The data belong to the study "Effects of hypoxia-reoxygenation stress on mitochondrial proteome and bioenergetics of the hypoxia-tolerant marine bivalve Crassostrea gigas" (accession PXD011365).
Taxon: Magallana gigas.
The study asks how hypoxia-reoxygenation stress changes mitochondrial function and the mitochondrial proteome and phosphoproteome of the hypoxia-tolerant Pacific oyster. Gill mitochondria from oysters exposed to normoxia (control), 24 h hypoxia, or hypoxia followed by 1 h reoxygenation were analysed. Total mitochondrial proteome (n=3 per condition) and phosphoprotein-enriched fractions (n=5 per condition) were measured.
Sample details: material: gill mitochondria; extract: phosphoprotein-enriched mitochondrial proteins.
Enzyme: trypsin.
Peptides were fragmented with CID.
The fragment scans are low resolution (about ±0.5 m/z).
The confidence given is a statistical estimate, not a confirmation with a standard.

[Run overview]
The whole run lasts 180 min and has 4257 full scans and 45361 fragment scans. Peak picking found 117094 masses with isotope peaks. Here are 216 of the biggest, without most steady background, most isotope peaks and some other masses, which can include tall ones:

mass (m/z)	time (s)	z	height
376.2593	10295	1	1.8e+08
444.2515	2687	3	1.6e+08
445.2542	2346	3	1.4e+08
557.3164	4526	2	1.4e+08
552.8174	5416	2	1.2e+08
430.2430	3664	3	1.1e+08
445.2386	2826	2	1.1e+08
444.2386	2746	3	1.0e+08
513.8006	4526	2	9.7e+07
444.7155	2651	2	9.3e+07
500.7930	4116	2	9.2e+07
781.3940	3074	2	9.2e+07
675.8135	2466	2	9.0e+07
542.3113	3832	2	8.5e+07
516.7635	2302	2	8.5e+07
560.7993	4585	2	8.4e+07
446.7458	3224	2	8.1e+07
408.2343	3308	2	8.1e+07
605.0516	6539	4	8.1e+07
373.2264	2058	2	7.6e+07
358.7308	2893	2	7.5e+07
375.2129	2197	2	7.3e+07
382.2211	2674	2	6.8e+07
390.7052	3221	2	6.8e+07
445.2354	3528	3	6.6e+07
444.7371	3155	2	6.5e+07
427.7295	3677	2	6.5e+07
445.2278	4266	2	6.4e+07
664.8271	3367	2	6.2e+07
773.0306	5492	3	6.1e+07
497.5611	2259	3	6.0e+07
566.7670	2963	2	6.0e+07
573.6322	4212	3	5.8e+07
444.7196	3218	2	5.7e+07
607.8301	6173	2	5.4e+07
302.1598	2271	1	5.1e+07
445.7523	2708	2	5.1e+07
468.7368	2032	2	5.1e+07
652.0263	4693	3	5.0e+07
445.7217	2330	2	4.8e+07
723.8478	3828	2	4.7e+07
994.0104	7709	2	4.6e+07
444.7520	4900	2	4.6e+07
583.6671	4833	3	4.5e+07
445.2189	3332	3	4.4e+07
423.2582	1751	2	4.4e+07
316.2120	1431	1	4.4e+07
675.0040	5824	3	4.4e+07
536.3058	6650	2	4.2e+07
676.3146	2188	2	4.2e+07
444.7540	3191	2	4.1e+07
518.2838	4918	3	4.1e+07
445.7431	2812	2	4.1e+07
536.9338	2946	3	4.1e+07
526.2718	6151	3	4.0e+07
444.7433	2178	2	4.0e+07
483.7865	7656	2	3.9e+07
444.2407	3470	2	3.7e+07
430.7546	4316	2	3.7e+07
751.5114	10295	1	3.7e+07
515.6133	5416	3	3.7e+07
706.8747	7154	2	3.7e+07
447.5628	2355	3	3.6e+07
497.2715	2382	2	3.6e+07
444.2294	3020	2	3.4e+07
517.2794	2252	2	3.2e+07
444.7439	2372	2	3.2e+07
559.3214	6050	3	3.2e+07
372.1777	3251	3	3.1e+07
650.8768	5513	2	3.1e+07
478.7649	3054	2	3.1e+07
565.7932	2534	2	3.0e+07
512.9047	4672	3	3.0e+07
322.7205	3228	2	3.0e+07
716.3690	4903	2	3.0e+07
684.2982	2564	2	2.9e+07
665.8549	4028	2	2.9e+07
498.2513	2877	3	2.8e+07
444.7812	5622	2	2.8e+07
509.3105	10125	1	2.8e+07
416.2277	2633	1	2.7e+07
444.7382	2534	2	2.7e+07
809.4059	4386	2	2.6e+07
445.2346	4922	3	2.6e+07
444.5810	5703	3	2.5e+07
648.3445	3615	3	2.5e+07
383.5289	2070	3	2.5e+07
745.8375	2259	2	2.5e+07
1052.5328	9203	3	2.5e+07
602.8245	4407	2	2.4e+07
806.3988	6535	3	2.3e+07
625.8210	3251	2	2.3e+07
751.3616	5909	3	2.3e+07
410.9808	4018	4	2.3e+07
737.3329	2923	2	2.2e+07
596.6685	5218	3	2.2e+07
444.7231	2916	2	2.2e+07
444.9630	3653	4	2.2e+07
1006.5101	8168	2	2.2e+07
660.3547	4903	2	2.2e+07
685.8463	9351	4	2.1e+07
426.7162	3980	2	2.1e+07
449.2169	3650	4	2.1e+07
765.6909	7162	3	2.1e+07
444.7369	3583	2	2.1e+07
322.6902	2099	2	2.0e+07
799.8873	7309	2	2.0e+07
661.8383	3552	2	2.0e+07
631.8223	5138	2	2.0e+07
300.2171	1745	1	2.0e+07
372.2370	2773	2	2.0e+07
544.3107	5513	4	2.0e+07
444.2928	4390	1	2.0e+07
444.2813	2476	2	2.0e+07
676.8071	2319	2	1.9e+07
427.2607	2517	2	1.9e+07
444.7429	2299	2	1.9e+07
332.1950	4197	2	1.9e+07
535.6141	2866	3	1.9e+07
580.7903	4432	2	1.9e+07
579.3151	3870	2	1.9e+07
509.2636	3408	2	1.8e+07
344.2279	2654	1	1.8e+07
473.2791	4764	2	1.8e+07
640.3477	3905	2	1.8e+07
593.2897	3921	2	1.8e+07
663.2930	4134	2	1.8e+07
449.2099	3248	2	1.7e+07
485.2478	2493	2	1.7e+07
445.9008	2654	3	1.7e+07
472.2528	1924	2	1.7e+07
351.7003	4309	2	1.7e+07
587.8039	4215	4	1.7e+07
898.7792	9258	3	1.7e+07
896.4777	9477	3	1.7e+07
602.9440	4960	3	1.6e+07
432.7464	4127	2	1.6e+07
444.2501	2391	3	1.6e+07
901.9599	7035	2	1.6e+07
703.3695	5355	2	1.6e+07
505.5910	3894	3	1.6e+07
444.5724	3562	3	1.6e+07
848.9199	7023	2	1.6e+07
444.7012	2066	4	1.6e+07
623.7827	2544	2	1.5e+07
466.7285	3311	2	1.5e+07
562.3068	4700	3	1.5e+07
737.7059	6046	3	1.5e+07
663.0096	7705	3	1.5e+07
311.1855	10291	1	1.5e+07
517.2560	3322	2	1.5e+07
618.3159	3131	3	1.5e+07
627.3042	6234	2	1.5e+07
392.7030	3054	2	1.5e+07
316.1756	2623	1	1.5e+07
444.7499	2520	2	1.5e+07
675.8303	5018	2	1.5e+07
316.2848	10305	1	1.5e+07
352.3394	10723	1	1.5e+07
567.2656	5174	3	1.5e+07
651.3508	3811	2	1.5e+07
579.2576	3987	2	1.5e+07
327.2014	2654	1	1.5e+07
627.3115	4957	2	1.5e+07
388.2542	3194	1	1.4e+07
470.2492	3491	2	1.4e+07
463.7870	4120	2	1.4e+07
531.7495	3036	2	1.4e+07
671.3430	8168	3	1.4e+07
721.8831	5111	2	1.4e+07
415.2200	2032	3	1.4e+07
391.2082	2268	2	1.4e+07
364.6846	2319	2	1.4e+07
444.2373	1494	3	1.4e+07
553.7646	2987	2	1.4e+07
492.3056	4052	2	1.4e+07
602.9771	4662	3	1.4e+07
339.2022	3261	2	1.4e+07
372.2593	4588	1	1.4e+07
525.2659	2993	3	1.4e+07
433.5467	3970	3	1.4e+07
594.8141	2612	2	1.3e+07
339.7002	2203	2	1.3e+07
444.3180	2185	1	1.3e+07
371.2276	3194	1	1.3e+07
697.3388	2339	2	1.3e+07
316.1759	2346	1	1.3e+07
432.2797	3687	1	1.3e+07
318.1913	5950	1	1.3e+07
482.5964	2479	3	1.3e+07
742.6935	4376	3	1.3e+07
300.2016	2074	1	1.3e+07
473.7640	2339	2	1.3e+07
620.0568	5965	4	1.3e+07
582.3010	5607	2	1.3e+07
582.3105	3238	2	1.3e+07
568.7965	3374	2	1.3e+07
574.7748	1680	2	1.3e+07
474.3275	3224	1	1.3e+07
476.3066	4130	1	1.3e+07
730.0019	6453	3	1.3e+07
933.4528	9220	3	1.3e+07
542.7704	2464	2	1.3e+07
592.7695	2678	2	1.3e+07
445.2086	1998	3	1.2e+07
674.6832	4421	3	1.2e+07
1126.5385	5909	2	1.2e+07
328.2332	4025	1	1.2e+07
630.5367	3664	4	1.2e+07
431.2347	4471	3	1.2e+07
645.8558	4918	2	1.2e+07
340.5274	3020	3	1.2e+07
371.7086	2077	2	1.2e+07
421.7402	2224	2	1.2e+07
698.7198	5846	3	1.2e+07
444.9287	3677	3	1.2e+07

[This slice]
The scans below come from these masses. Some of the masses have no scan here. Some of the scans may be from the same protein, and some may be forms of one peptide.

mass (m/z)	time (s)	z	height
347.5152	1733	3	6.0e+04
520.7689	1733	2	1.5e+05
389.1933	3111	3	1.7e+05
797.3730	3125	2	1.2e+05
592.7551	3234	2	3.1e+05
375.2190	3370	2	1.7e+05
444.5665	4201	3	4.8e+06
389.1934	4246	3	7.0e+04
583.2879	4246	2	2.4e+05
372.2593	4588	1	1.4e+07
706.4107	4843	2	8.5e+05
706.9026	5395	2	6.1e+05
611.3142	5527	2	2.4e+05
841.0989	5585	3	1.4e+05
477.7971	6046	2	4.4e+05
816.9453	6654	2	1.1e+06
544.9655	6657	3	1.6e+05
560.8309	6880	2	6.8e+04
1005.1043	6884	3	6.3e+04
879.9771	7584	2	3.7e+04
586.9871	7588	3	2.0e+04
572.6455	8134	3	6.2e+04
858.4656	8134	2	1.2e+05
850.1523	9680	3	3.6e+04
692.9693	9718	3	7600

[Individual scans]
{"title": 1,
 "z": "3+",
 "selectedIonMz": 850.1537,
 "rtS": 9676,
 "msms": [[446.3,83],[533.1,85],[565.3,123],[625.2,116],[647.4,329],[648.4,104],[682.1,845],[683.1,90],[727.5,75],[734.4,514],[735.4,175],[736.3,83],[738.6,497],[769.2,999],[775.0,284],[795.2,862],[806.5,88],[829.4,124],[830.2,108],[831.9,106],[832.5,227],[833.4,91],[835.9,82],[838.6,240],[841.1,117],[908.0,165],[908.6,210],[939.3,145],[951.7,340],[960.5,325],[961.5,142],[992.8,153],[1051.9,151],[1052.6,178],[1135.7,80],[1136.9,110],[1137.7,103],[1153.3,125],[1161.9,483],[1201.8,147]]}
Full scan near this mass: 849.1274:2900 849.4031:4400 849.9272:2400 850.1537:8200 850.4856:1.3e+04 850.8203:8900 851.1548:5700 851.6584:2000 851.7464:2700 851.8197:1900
Interpretation: LIPQLPVMENLLNILISNSGLEK
Certainty: very likely
Competing matches: none close
Fragment annotation: 446.3 y4 | 533.1 y5 | 647.4 y6 | 734.4 y7 | 960.5 y9 | 992.8 y18^2+ | 1161.9 y21^2+ | 565.3 b5 | 1135.7 b10 | 625.2 b11^2+ | 738.6 b13^2+ | 795.2 b14^2+ | 908.0 b16^2+ | 951.7 b17^2+ | 1201.8 b22^2+ | 829.4 y8-18 or y15^2+ | 648.4 y6 iso1 | 735.4 y7 iso1 | 961.5 y9 iso1

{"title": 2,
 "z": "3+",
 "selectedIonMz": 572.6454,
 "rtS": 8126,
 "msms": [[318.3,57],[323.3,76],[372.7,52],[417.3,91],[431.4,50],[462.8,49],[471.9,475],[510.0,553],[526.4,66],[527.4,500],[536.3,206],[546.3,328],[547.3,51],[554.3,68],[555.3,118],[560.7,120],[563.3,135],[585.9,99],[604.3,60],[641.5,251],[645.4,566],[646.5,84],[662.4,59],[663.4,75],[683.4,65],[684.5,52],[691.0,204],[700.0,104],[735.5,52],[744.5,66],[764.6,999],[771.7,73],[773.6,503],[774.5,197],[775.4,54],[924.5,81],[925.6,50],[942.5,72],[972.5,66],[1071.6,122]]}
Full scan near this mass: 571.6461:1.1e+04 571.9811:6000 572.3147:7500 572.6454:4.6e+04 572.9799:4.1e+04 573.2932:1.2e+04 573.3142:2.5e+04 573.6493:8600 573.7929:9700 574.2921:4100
Interpretation: LDC(+57.02)EQKNGIIRITR
Certainty: very likely
Competing matches: none close
Fragment annotation: 942.5 y8 | 471.9 y8^2+ | 536.3 y9^2+ | 744.5 y12^2+ | 641.5 y5-17 | 735.5 y12-18^2+

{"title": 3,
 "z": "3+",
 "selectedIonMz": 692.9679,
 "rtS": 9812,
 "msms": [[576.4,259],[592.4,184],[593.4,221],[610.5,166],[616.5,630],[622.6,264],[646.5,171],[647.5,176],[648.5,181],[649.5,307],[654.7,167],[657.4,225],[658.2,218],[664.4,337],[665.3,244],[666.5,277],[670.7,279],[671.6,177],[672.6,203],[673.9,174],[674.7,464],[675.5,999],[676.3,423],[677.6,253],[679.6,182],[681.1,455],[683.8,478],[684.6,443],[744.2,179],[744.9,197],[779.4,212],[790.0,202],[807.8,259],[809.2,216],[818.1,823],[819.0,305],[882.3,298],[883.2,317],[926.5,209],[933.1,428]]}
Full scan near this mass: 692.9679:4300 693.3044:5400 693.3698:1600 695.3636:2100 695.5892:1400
Interpretation: unassigned

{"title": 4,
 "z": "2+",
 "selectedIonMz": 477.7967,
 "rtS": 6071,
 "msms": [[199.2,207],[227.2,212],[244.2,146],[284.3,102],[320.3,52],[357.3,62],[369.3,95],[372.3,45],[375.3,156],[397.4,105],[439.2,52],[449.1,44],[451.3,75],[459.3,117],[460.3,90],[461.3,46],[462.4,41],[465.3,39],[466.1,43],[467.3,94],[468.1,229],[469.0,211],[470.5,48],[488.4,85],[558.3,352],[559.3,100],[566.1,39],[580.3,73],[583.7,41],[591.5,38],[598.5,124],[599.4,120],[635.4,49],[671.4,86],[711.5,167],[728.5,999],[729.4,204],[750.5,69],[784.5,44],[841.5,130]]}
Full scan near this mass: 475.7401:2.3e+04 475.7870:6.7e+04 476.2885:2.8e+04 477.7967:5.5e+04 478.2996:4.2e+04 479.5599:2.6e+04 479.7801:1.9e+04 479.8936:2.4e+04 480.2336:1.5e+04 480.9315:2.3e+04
Interpretation: ILEELIPK
Certainty: near certain
Competing matches: none close
Fragment annotation: 244.2 y2 | 357.3 y3 | 470.5 y4 | 599.4 y5 | 728.5 y6 | 841.5 y7 | 227.2 b2 | 598.5 b5 | 711.5 b6 | 467.3 b4-18 | 580.3 b5-18 | 199.2 a2 | 729.4 y6 iso1

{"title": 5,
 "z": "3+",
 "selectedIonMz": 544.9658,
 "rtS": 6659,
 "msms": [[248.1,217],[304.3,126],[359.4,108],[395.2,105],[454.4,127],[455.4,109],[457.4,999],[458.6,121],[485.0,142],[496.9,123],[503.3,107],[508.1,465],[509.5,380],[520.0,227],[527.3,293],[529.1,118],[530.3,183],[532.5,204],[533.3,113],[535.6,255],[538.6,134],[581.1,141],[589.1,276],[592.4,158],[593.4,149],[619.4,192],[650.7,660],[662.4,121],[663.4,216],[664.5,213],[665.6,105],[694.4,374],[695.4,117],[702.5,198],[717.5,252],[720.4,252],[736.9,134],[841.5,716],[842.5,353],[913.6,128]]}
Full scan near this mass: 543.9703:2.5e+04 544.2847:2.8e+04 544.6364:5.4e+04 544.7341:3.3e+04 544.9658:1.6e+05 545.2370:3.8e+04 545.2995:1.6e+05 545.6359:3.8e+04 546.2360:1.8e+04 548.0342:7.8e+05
Interpretation: AAAEYLTPVTLELGGK
Certainty: very likely
Competing matches: none close
Fragment annotation: 503.3 y5 | 717.5 y7 | 359.4 y7^2+ | 913.6 y9 | 457.4 y9^2+ | 508.1 y10^2+ | 619.4 b6 | 720.4 b7 | 509.5 b10^2+

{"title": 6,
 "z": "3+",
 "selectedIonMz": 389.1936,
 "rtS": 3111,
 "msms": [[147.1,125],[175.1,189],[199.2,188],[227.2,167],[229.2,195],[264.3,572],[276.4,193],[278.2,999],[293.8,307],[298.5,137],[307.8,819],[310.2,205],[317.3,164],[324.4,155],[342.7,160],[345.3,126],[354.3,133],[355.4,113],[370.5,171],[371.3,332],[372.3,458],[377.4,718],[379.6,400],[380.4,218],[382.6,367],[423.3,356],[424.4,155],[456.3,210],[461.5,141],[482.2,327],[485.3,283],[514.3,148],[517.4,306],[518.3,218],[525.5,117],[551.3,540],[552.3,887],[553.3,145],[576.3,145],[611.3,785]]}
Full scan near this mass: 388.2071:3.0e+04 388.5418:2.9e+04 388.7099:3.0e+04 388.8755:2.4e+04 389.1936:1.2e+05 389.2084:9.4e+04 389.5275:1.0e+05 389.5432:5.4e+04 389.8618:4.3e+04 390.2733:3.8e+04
Interpretation: ANSVLEEEFK
Certainty: very likely
Competing matches: none close
Fragment annotation: 147.1 y1 | 423.3 y3 | 552.3 y4 | 485.3 b5 | 307.8 b6^2+ | 372.3 b4 or b7^2+ | 553.3 y4 iso1

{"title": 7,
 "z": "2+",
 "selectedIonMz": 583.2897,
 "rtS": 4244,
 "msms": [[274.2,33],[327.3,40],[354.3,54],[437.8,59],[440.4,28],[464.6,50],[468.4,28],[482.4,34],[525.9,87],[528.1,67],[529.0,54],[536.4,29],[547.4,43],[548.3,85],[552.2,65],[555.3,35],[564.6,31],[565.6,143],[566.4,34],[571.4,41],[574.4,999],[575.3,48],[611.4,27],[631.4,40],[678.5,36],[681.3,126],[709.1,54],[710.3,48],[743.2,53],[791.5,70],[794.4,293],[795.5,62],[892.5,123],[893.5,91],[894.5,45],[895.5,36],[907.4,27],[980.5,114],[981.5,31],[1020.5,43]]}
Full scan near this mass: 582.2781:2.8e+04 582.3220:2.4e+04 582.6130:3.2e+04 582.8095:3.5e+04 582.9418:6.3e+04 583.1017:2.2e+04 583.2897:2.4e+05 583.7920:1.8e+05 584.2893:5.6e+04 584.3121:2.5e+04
Interpretation: ANSVLEEEFK
Certainty: near certain
Competing matches: none close
Fragment annotation: 552.2 y4 | 681.3 y5 | 794.4 y6 | 893.5 y7 | 980.5 y8 | 354.3 b4-18 | 574.4 parent-18^2+ | 795.5 y6 iso1 | 894.5 y7 iso1 | 981.5 y8 iso1

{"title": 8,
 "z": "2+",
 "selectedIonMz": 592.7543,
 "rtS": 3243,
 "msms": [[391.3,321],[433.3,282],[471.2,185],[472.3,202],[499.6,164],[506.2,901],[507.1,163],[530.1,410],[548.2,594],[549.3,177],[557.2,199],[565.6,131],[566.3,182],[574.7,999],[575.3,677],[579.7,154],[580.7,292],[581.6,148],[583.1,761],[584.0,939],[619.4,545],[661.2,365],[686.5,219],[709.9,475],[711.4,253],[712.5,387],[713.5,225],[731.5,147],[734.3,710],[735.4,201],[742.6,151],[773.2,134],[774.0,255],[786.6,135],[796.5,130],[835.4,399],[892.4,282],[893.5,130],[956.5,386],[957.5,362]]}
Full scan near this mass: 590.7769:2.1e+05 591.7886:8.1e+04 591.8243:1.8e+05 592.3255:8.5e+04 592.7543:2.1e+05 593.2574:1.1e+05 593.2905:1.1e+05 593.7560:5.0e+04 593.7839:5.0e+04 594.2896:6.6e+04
Interpretation: EGYTDLDTDR
Certainty: near certain
Competing matches: none close
Fragment annotation: 391.3 y3 | 506.2 y4 | 619.4 y5 | 734.3 y6 | 835.4 y7 | 566.3 b5 | 433.3 b4-18 | 584.0 parent-18^2+ | 507.1 y4 iso1 | 735.4 y6 iso1

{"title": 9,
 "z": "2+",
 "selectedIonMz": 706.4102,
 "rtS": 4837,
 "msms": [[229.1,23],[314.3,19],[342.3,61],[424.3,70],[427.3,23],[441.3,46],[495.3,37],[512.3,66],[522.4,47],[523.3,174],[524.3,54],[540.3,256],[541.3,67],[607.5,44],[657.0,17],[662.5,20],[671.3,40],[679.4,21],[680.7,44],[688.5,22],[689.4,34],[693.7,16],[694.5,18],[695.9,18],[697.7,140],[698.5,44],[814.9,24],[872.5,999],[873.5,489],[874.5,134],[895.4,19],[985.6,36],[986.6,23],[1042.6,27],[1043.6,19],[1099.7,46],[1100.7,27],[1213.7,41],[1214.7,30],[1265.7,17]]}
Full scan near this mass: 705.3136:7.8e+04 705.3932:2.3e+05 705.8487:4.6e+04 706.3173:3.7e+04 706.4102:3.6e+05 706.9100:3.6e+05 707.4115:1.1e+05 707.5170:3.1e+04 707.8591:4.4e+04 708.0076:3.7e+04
Interpretation: VVNGGIPETTALLK
Certainty: near certain
Competing matches: none close
Fragment annotation: 872.5 y8 | 985.6 y9 | 1042.6 y10 | 1099.7 y11 | 1213.7 y12 | 607.5 y12^2+ | 540.3 b6 | 1265.7 b13 | 522.4 b6-18 | 523.3 b6-17 | 342.3 a4 | 512.3 a6 | 697.7 parent-18^2+ | 524.3 b6-17 iso1 | 541.3 b6 iso1 | 873.5 y8 iso1 | 986.6 y9 iso1 | 1043.6 y10 iso1 | 1100.7 y11 iso1 | 1214.7 y12 iso1

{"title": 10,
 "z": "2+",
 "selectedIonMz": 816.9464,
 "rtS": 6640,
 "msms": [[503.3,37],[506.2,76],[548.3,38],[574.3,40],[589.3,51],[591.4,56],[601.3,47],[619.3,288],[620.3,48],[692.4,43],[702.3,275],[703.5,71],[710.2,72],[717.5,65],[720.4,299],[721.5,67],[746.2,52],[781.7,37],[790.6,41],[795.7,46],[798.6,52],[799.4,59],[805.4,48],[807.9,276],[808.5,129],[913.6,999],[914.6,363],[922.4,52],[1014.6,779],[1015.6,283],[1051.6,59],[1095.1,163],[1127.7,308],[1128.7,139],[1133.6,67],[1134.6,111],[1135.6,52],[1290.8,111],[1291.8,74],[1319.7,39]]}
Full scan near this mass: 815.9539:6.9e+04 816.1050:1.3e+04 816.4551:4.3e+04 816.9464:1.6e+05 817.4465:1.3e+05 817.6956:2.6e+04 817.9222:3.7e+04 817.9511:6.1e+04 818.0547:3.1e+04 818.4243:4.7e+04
Same neutral mass as scan 5, at another charge and at about the same time. The peaks in common include that scan's b6, b7, y5, y7 and y9.
Interpretation: AAAEYLTPVTLELGGK
Certainty: near certain
Competing matches: none close
Fragment annotation: 503.3 y5 | 717.5 y7 | 913.6 y9 | 1014.6 y10 | 1127.7 y11 | 1290.8 y12 | 781.7 y15^2+ | 506.2 b5 | 619.3 b6 | 720.4 b7 | 798.6 y8-18 | 601.3 b6-18 | 702.3 b7-18 | 591.4 a6 | 692.4 a7 | 807.9 parent-18^2+ | 620.3 b6 iso1 | 703.5 b7-18 iso1 | 721.5 b7 iso1 | 914.6 y9 iso1 | 1015.6 y10 iso1 | 1128.7 y11 iso1 | 1291.8 y12 iso1

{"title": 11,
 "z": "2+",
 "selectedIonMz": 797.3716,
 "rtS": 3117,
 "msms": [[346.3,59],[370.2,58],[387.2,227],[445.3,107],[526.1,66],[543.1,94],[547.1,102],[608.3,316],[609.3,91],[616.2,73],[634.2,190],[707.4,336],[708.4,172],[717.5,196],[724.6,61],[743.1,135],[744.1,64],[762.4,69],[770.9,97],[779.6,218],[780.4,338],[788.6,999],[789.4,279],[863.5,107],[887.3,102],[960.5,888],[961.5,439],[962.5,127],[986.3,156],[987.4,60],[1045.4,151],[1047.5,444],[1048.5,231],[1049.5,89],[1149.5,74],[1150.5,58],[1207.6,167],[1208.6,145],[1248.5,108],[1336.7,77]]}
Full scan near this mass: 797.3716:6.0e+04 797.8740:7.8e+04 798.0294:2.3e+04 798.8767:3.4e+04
Interpretation: C(+57.02)PEC(+57.02)SPGVVYVQAK
Certainty: near certain
Competing matches: none close
Fragment annotation: 346.3 y3 | 445.3 y4 | 608.3 y5 | 707.4 y6 | 863.5 y8 | 960.5 y9 | 1047.5 y10 | 1207.6 y11 | 1336.7 y12 | 717.5 y13^2+ | 387.2 b3 | 547.1 b4 | 634.2 b5 | 887.3 b8 | 986.3 b9 | 1149.5 b10 | 1248.5 b11 | 370.2 b3-17 | 616.2 b5-18 | 788.6 parent-18^2+ | 609.3 y5 iso1 | 708.4 y6 iso1 | 961.5 y9 iso1 | 987.4 b9 iso1 | 1048.5 y10 iso1 | 1150.5 b10 iso1 | 1208.6 y11 iso1

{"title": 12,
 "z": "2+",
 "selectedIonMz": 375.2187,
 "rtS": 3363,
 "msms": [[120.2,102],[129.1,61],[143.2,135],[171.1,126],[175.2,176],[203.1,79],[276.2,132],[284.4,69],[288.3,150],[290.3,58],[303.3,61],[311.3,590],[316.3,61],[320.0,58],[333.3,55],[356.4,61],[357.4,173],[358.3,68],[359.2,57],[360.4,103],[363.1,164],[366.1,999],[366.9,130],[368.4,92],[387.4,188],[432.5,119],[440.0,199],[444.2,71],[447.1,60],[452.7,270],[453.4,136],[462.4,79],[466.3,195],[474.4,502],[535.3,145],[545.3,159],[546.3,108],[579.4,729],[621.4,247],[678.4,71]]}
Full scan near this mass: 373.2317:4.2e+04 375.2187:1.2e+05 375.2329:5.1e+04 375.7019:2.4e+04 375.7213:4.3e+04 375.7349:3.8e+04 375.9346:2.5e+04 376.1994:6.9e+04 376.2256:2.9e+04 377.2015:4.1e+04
Interpretation: AGFSVLR
Certainty: near certain
Competing matches: none close
Fragment annotation: 175.2 y1 | 288.3 y2 | 387.4 y3 | 474.4 y4 | 621.4 y5 | 311.3 y5^2+ | 678.4 y6 | 129.1 b2 | 276.2 b3 | 363.1 b4 | 462.4 b5 | 444.2 b5-18 | 366.1 parent-18^2+ | 120.2 imm. F

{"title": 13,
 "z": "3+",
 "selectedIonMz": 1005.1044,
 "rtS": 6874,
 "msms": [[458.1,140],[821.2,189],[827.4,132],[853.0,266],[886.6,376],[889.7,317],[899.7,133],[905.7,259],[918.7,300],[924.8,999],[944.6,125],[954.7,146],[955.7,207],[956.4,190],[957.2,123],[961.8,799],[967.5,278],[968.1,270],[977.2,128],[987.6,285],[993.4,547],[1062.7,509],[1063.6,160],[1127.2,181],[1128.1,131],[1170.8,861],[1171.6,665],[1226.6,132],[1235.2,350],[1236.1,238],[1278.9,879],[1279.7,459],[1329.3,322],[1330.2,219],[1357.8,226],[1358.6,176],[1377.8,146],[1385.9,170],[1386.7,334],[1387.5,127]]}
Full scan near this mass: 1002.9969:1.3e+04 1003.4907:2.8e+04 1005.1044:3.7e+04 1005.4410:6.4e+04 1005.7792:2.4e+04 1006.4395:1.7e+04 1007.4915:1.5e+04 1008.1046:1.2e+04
Interpretation: (+42.01)-AEGGTSESESMQHNLEAEKEEISGYMK
Certainty: near certain
Competing matches: none close
Fragment annotation: 827.4 y7 | 956.4 y8 | 821.2 y14^2+ | 889.7 y15^2+ | 1062.7 y18^2+ | 1127.2 y19^2+ | 1170.8 y20^2+ | 1235.2 y21^2+ | 1278.9 y22^2+ | 1329.3 y23^2+ | 886.6 y23^3+ | 1357.8 y24^2+ | 905.7 y24^3+ | 1385.9 y25^2+ | 924.8 y25^3+ | 967.5 y26^3+ | 458.1 b5 | 977.2 b10 | 944.6 y16-18^2+ | 957.2 y8 iso1

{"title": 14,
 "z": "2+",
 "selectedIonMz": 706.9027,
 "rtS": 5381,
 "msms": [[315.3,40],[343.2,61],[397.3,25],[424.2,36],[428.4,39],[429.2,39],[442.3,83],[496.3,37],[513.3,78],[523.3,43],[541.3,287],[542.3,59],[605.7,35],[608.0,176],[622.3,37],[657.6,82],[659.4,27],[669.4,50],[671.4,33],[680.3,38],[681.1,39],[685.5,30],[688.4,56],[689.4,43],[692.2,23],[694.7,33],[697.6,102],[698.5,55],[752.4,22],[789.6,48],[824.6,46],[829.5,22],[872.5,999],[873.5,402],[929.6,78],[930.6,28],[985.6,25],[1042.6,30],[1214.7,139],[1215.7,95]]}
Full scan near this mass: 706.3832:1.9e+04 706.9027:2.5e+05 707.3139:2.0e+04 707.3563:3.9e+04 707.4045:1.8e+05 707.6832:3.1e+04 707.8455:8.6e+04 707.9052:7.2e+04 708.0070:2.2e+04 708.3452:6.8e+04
Compared with scan 9, the neutral mass is about 0.98 Da heavier. The peaks in common include scan 9's y8, y9, y10 and y12^2+.
Interpretation: VVN(+0.98)GGIPETTALLK
Certainty: very likely
Competing matches: none close
Fragment annotation: 872.5 y8 | 985.6 y9 | 1042.6 y10 | 1214.7 y12 | 608.0 y12^2+ | 657.6 y13^2+ | 428.4 b5 | 541.3 b6 | 523.3 b6-18 | 343.2 a4 | 513.3 a6 | 697.6 parent-18^2+ | 542.3 b6 iso1 | 873.5 y8 iso1 | 1215.7 y12 iso1

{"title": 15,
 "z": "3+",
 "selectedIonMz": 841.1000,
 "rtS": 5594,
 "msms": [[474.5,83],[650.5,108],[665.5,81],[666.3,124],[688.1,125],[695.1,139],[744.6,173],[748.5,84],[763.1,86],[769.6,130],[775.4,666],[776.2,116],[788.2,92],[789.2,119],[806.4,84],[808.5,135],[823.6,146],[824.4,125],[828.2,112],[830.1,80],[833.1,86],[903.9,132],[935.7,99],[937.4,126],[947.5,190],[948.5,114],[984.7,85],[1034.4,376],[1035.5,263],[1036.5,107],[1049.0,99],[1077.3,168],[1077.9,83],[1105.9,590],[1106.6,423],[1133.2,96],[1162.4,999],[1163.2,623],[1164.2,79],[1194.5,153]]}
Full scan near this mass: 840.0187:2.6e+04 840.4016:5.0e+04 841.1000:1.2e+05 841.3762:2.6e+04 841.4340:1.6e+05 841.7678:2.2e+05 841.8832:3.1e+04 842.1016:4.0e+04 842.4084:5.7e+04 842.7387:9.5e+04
Interpretation: VVIGGQVEEGEKYVSPTVLTDC(+71.04)K
Certainty: long shot
Competing matches: none close
Fragment annotation: 650.5 y5 | 947.5 y8 | 474.5 y8^2+ | 1034.4 y9 | 806.4 y14^2+ | 1049.0 y18^2+ | 1077.3 y19^2+ | 1105.9 y20^2+ | 1162.4 y21^2+ | 775.4 y21^3+ | 695.1 b13^2+ | 744.6 b14^2+ | 788.2 b15^2+ | 948.5 y8 iso1 | 1035.5 y9 iso1

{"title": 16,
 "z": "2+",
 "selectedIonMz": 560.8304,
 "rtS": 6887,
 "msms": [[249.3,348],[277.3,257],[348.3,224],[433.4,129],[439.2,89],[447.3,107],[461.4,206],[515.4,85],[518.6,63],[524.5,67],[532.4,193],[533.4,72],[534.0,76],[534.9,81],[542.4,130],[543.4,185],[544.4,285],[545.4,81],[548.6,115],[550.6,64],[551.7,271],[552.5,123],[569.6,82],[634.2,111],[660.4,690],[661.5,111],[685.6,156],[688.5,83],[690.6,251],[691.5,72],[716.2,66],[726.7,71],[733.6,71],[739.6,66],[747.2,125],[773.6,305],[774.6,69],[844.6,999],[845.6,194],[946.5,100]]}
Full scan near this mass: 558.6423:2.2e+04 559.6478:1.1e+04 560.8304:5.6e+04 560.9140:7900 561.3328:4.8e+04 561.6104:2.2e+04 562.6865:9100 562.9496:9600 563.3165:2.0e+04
Interpretation: YLALVC(+57.02)ILR
Certainty: near certain
Competing matches: none close
Fragment annotation: 660.4 y5 | 773.6 y6 | 844.6 y7 | 277.3 b2 | 348.3 b3 | 461.4 b4 | 946.5 b8 | 544.4 y4-17 | 542.4 b5-18 | 249.3 a2 | 532.4 a5 | 543.4 y4-18 or b5-17 | 545.4 y4-17 iso1 | 661.5 y5 iso1 | 774.6 y6 iso1 | 845.6 y7 iso1

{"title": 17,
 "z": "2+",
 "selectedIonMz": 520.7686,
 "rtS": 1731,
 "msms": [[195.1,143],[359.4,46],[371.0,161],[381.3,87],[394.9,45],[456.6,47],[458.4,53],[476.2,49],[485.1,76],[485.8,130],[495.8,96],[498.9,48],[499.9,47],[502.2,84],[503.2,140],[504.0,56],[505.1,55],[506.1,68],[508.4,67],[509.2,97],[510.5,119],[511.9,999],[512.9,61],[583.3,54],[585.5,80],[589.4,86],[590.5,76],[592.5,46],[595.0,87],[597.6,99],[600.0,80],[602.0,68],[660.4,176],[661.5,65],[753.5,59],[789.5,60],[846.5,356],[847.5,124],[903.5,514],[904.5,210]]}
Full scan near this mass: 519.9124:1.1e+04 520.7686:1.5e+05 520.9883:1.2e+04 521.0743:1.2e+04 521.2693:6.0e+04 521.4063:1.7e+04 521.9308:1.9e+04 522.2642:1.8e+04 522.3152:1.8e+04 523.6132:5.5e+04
Interpretation: HGGEAMVAIR
Certainty: near certain
Competing matches: none close
Fragment annotation: 359.4 y3 | 458.4 y4 | 589.4 y5 | 660.4 y6 | 789.5 y7 | 846.5 y8 | 903.5 y9 | 195.1 b2 | 381.3 b4 | 583.3 b6 | 753.5 b8 | 511.9 parent-18^2+ | 661.5 y6 iso1 | 847.5 y8 iso1 | 904.5 y9 iso1

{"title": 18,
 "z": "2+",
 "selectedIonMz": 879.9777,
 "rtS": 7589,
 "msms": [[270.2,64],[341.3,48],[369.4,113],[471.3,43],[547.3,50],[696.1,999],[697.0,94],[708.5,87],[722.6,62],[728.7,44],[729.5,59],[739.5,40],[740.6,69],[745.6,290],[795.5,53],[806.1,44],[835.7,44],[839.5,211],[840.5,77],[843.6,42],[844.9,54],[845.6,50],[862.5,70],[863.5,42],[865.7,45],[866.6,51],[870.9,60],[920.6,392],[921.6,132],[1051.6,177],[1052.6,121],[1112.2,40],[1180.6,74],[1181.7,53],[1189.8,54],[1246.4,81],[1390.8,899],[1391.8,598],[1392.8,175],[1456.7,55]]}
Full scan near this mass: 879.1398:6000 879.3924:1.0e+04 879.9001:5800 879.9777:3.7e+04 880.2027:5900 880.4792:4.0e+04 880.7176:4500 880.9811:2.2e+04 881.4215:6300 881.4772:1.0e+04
Interpretation: AVVVPLEMPLYSADVR
Certainty: very likely
Competing matches: none close
Fragment annotation: 547.3 y5 | 920.6 y8 | 1051.6 y9 | 1180.6 y10 | 1390.8 y12 | 696.1 y12^2+ | 745.6 y13^2+ | 270.2 b3 | 369.4 b4 | 708.5 b7 | 839.5 b8 | 835.7 y15-18^2+ | 341.3 a4 | 840.5 b8 iso1 | 921.6 y8 iso1 | 1052.6 y9 iso1 | 1181.7 y10 iso1 | 1391.8 y12 iso1

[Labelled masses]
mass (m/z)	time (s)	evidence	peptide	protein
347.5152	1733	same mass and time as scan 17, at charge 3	HGGEAMVAIR	a variant or close relative of Aldehyde dehydrogenase (A0A8W8NDN7)
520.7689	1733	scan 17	HGGEAMVAIR	a variant or close relative of Aldehyde dehydrogenase (A0A8W8NDN7)
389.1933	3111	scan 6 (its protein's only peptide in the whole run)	ANSVLEEEFK	protein-tyrosine-phosphatase (A0A8W8N3I3) (rests on one peptide)
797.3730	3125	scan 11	C(+57.02)PEC(+57.02)SPGVVYVQAK	Lysosomal protein NCU-G1 (A0A8W8HXN9)
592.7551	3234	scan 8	EGYTDLDTDR	Lysosomal protein NCU-G1 (A0A8W8HXN9)
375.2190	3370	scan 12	AGFSVLR	Heat shock 70 kDa protein 14 (K1Q3W2)
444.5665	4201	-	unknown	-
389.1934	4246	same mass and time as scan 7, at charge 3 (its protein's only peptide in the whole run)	ANSVLEEEFK	protein-tyrosine-phosphatase (A0A8W8N3I3) (rests on one peptide)
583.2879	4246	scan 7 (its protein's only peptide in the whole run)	ANSVLEEEFK	protein-tyrosine-phosphatase (A0A8W8N3I3) (rests on one peptide)
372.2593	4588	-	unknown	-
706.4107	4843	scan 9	VVNGGIPETTALLK	Aldehyde dehydrogenase (A0A8W8NDN7)
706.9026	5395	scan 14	VVN(+0.98)GGIPETTALLK	Aldehyde dehydrogenase (A0A8W8NDN7)
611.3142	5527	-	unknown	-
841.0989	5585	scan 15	VVIGGQVEEGEKYVSPTVLTDC(+71.04)K (only a guess)	Aldehyde dehydrogenase (A0A8W8NDN7), if the peptide is right
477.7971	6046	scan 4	ILEELIPK	Aldehyde dehydrogenase (A0A8W8NDN7)
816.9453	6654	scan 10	AAAEYLTPVTLELGGK	Aldehyde dehydrogenase (A0A8W8NDN7)
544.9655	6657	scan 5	AAAEYLTPVTLELGGK	Aldehyde dehydrogenase (A0A8W8NDN7)
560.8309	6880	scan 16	YLALVC(+57.02)ILR	Ras-related GTP-binding protein C (A0A8W8NGW2)
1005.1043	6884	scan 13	(+42.01)-AEGGTSESESMQHNLEAEKEEISGYMK	Ubiquitin carboxyl-terminal hydrolase (A0A8W8LRZ2)
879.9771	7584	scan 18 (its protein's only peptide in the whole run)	AVVVPLEMPLYSADVR	Ig-like domain-containing protein (A0A8W8LB20) (rests on one peptide)
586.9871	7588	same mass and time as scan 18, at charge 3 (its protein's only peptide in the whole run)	AVVVPLEMPLYSADVR	Ig-like domain-containing protein (A0A8W8LB20) (rests on one peptide)
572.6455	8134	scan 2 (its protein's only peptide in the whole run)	LDC(+57.02)EQKNGIIRITR	Uncharacterized protein (A0A8W8K0K9) (rests on one peptide)
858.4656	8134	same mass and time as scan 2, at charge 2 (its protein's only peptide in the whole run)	LDC(+57.02)EQKNGIIRITR	Uncharacterized protein (A0A8W8K0K9) (rests on one peptide)
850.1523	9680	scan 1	LIPQLPVMENLLNILISNSGLEK	Ras-related GTP-binding protein C (A0A8W8NGW2)
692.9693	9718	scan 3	unknown	-

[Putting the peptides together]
- Scans 1 and 16: 2 peptides of Ras-related GTP-binding protein C (A0A8W8NGW2, Magallana gigas). These scans cover residues 218-240 and 313-321 of its 372 residues.
- Scans 4, 5, 9, 10, 14 and 17: 4 peptides of Aldehyde dehydrogenase (A0A8W8NDN7, Magallana gigas) or of its close relatives. Scan 15 may belong here too.
- Scans 8 and 11: 2 peptides of Lysosomal protein NCU-G1 (A0A8W8HXN9, Magallana gigas). These scans cover residues 37-50 and 407-416 of its 420 residues.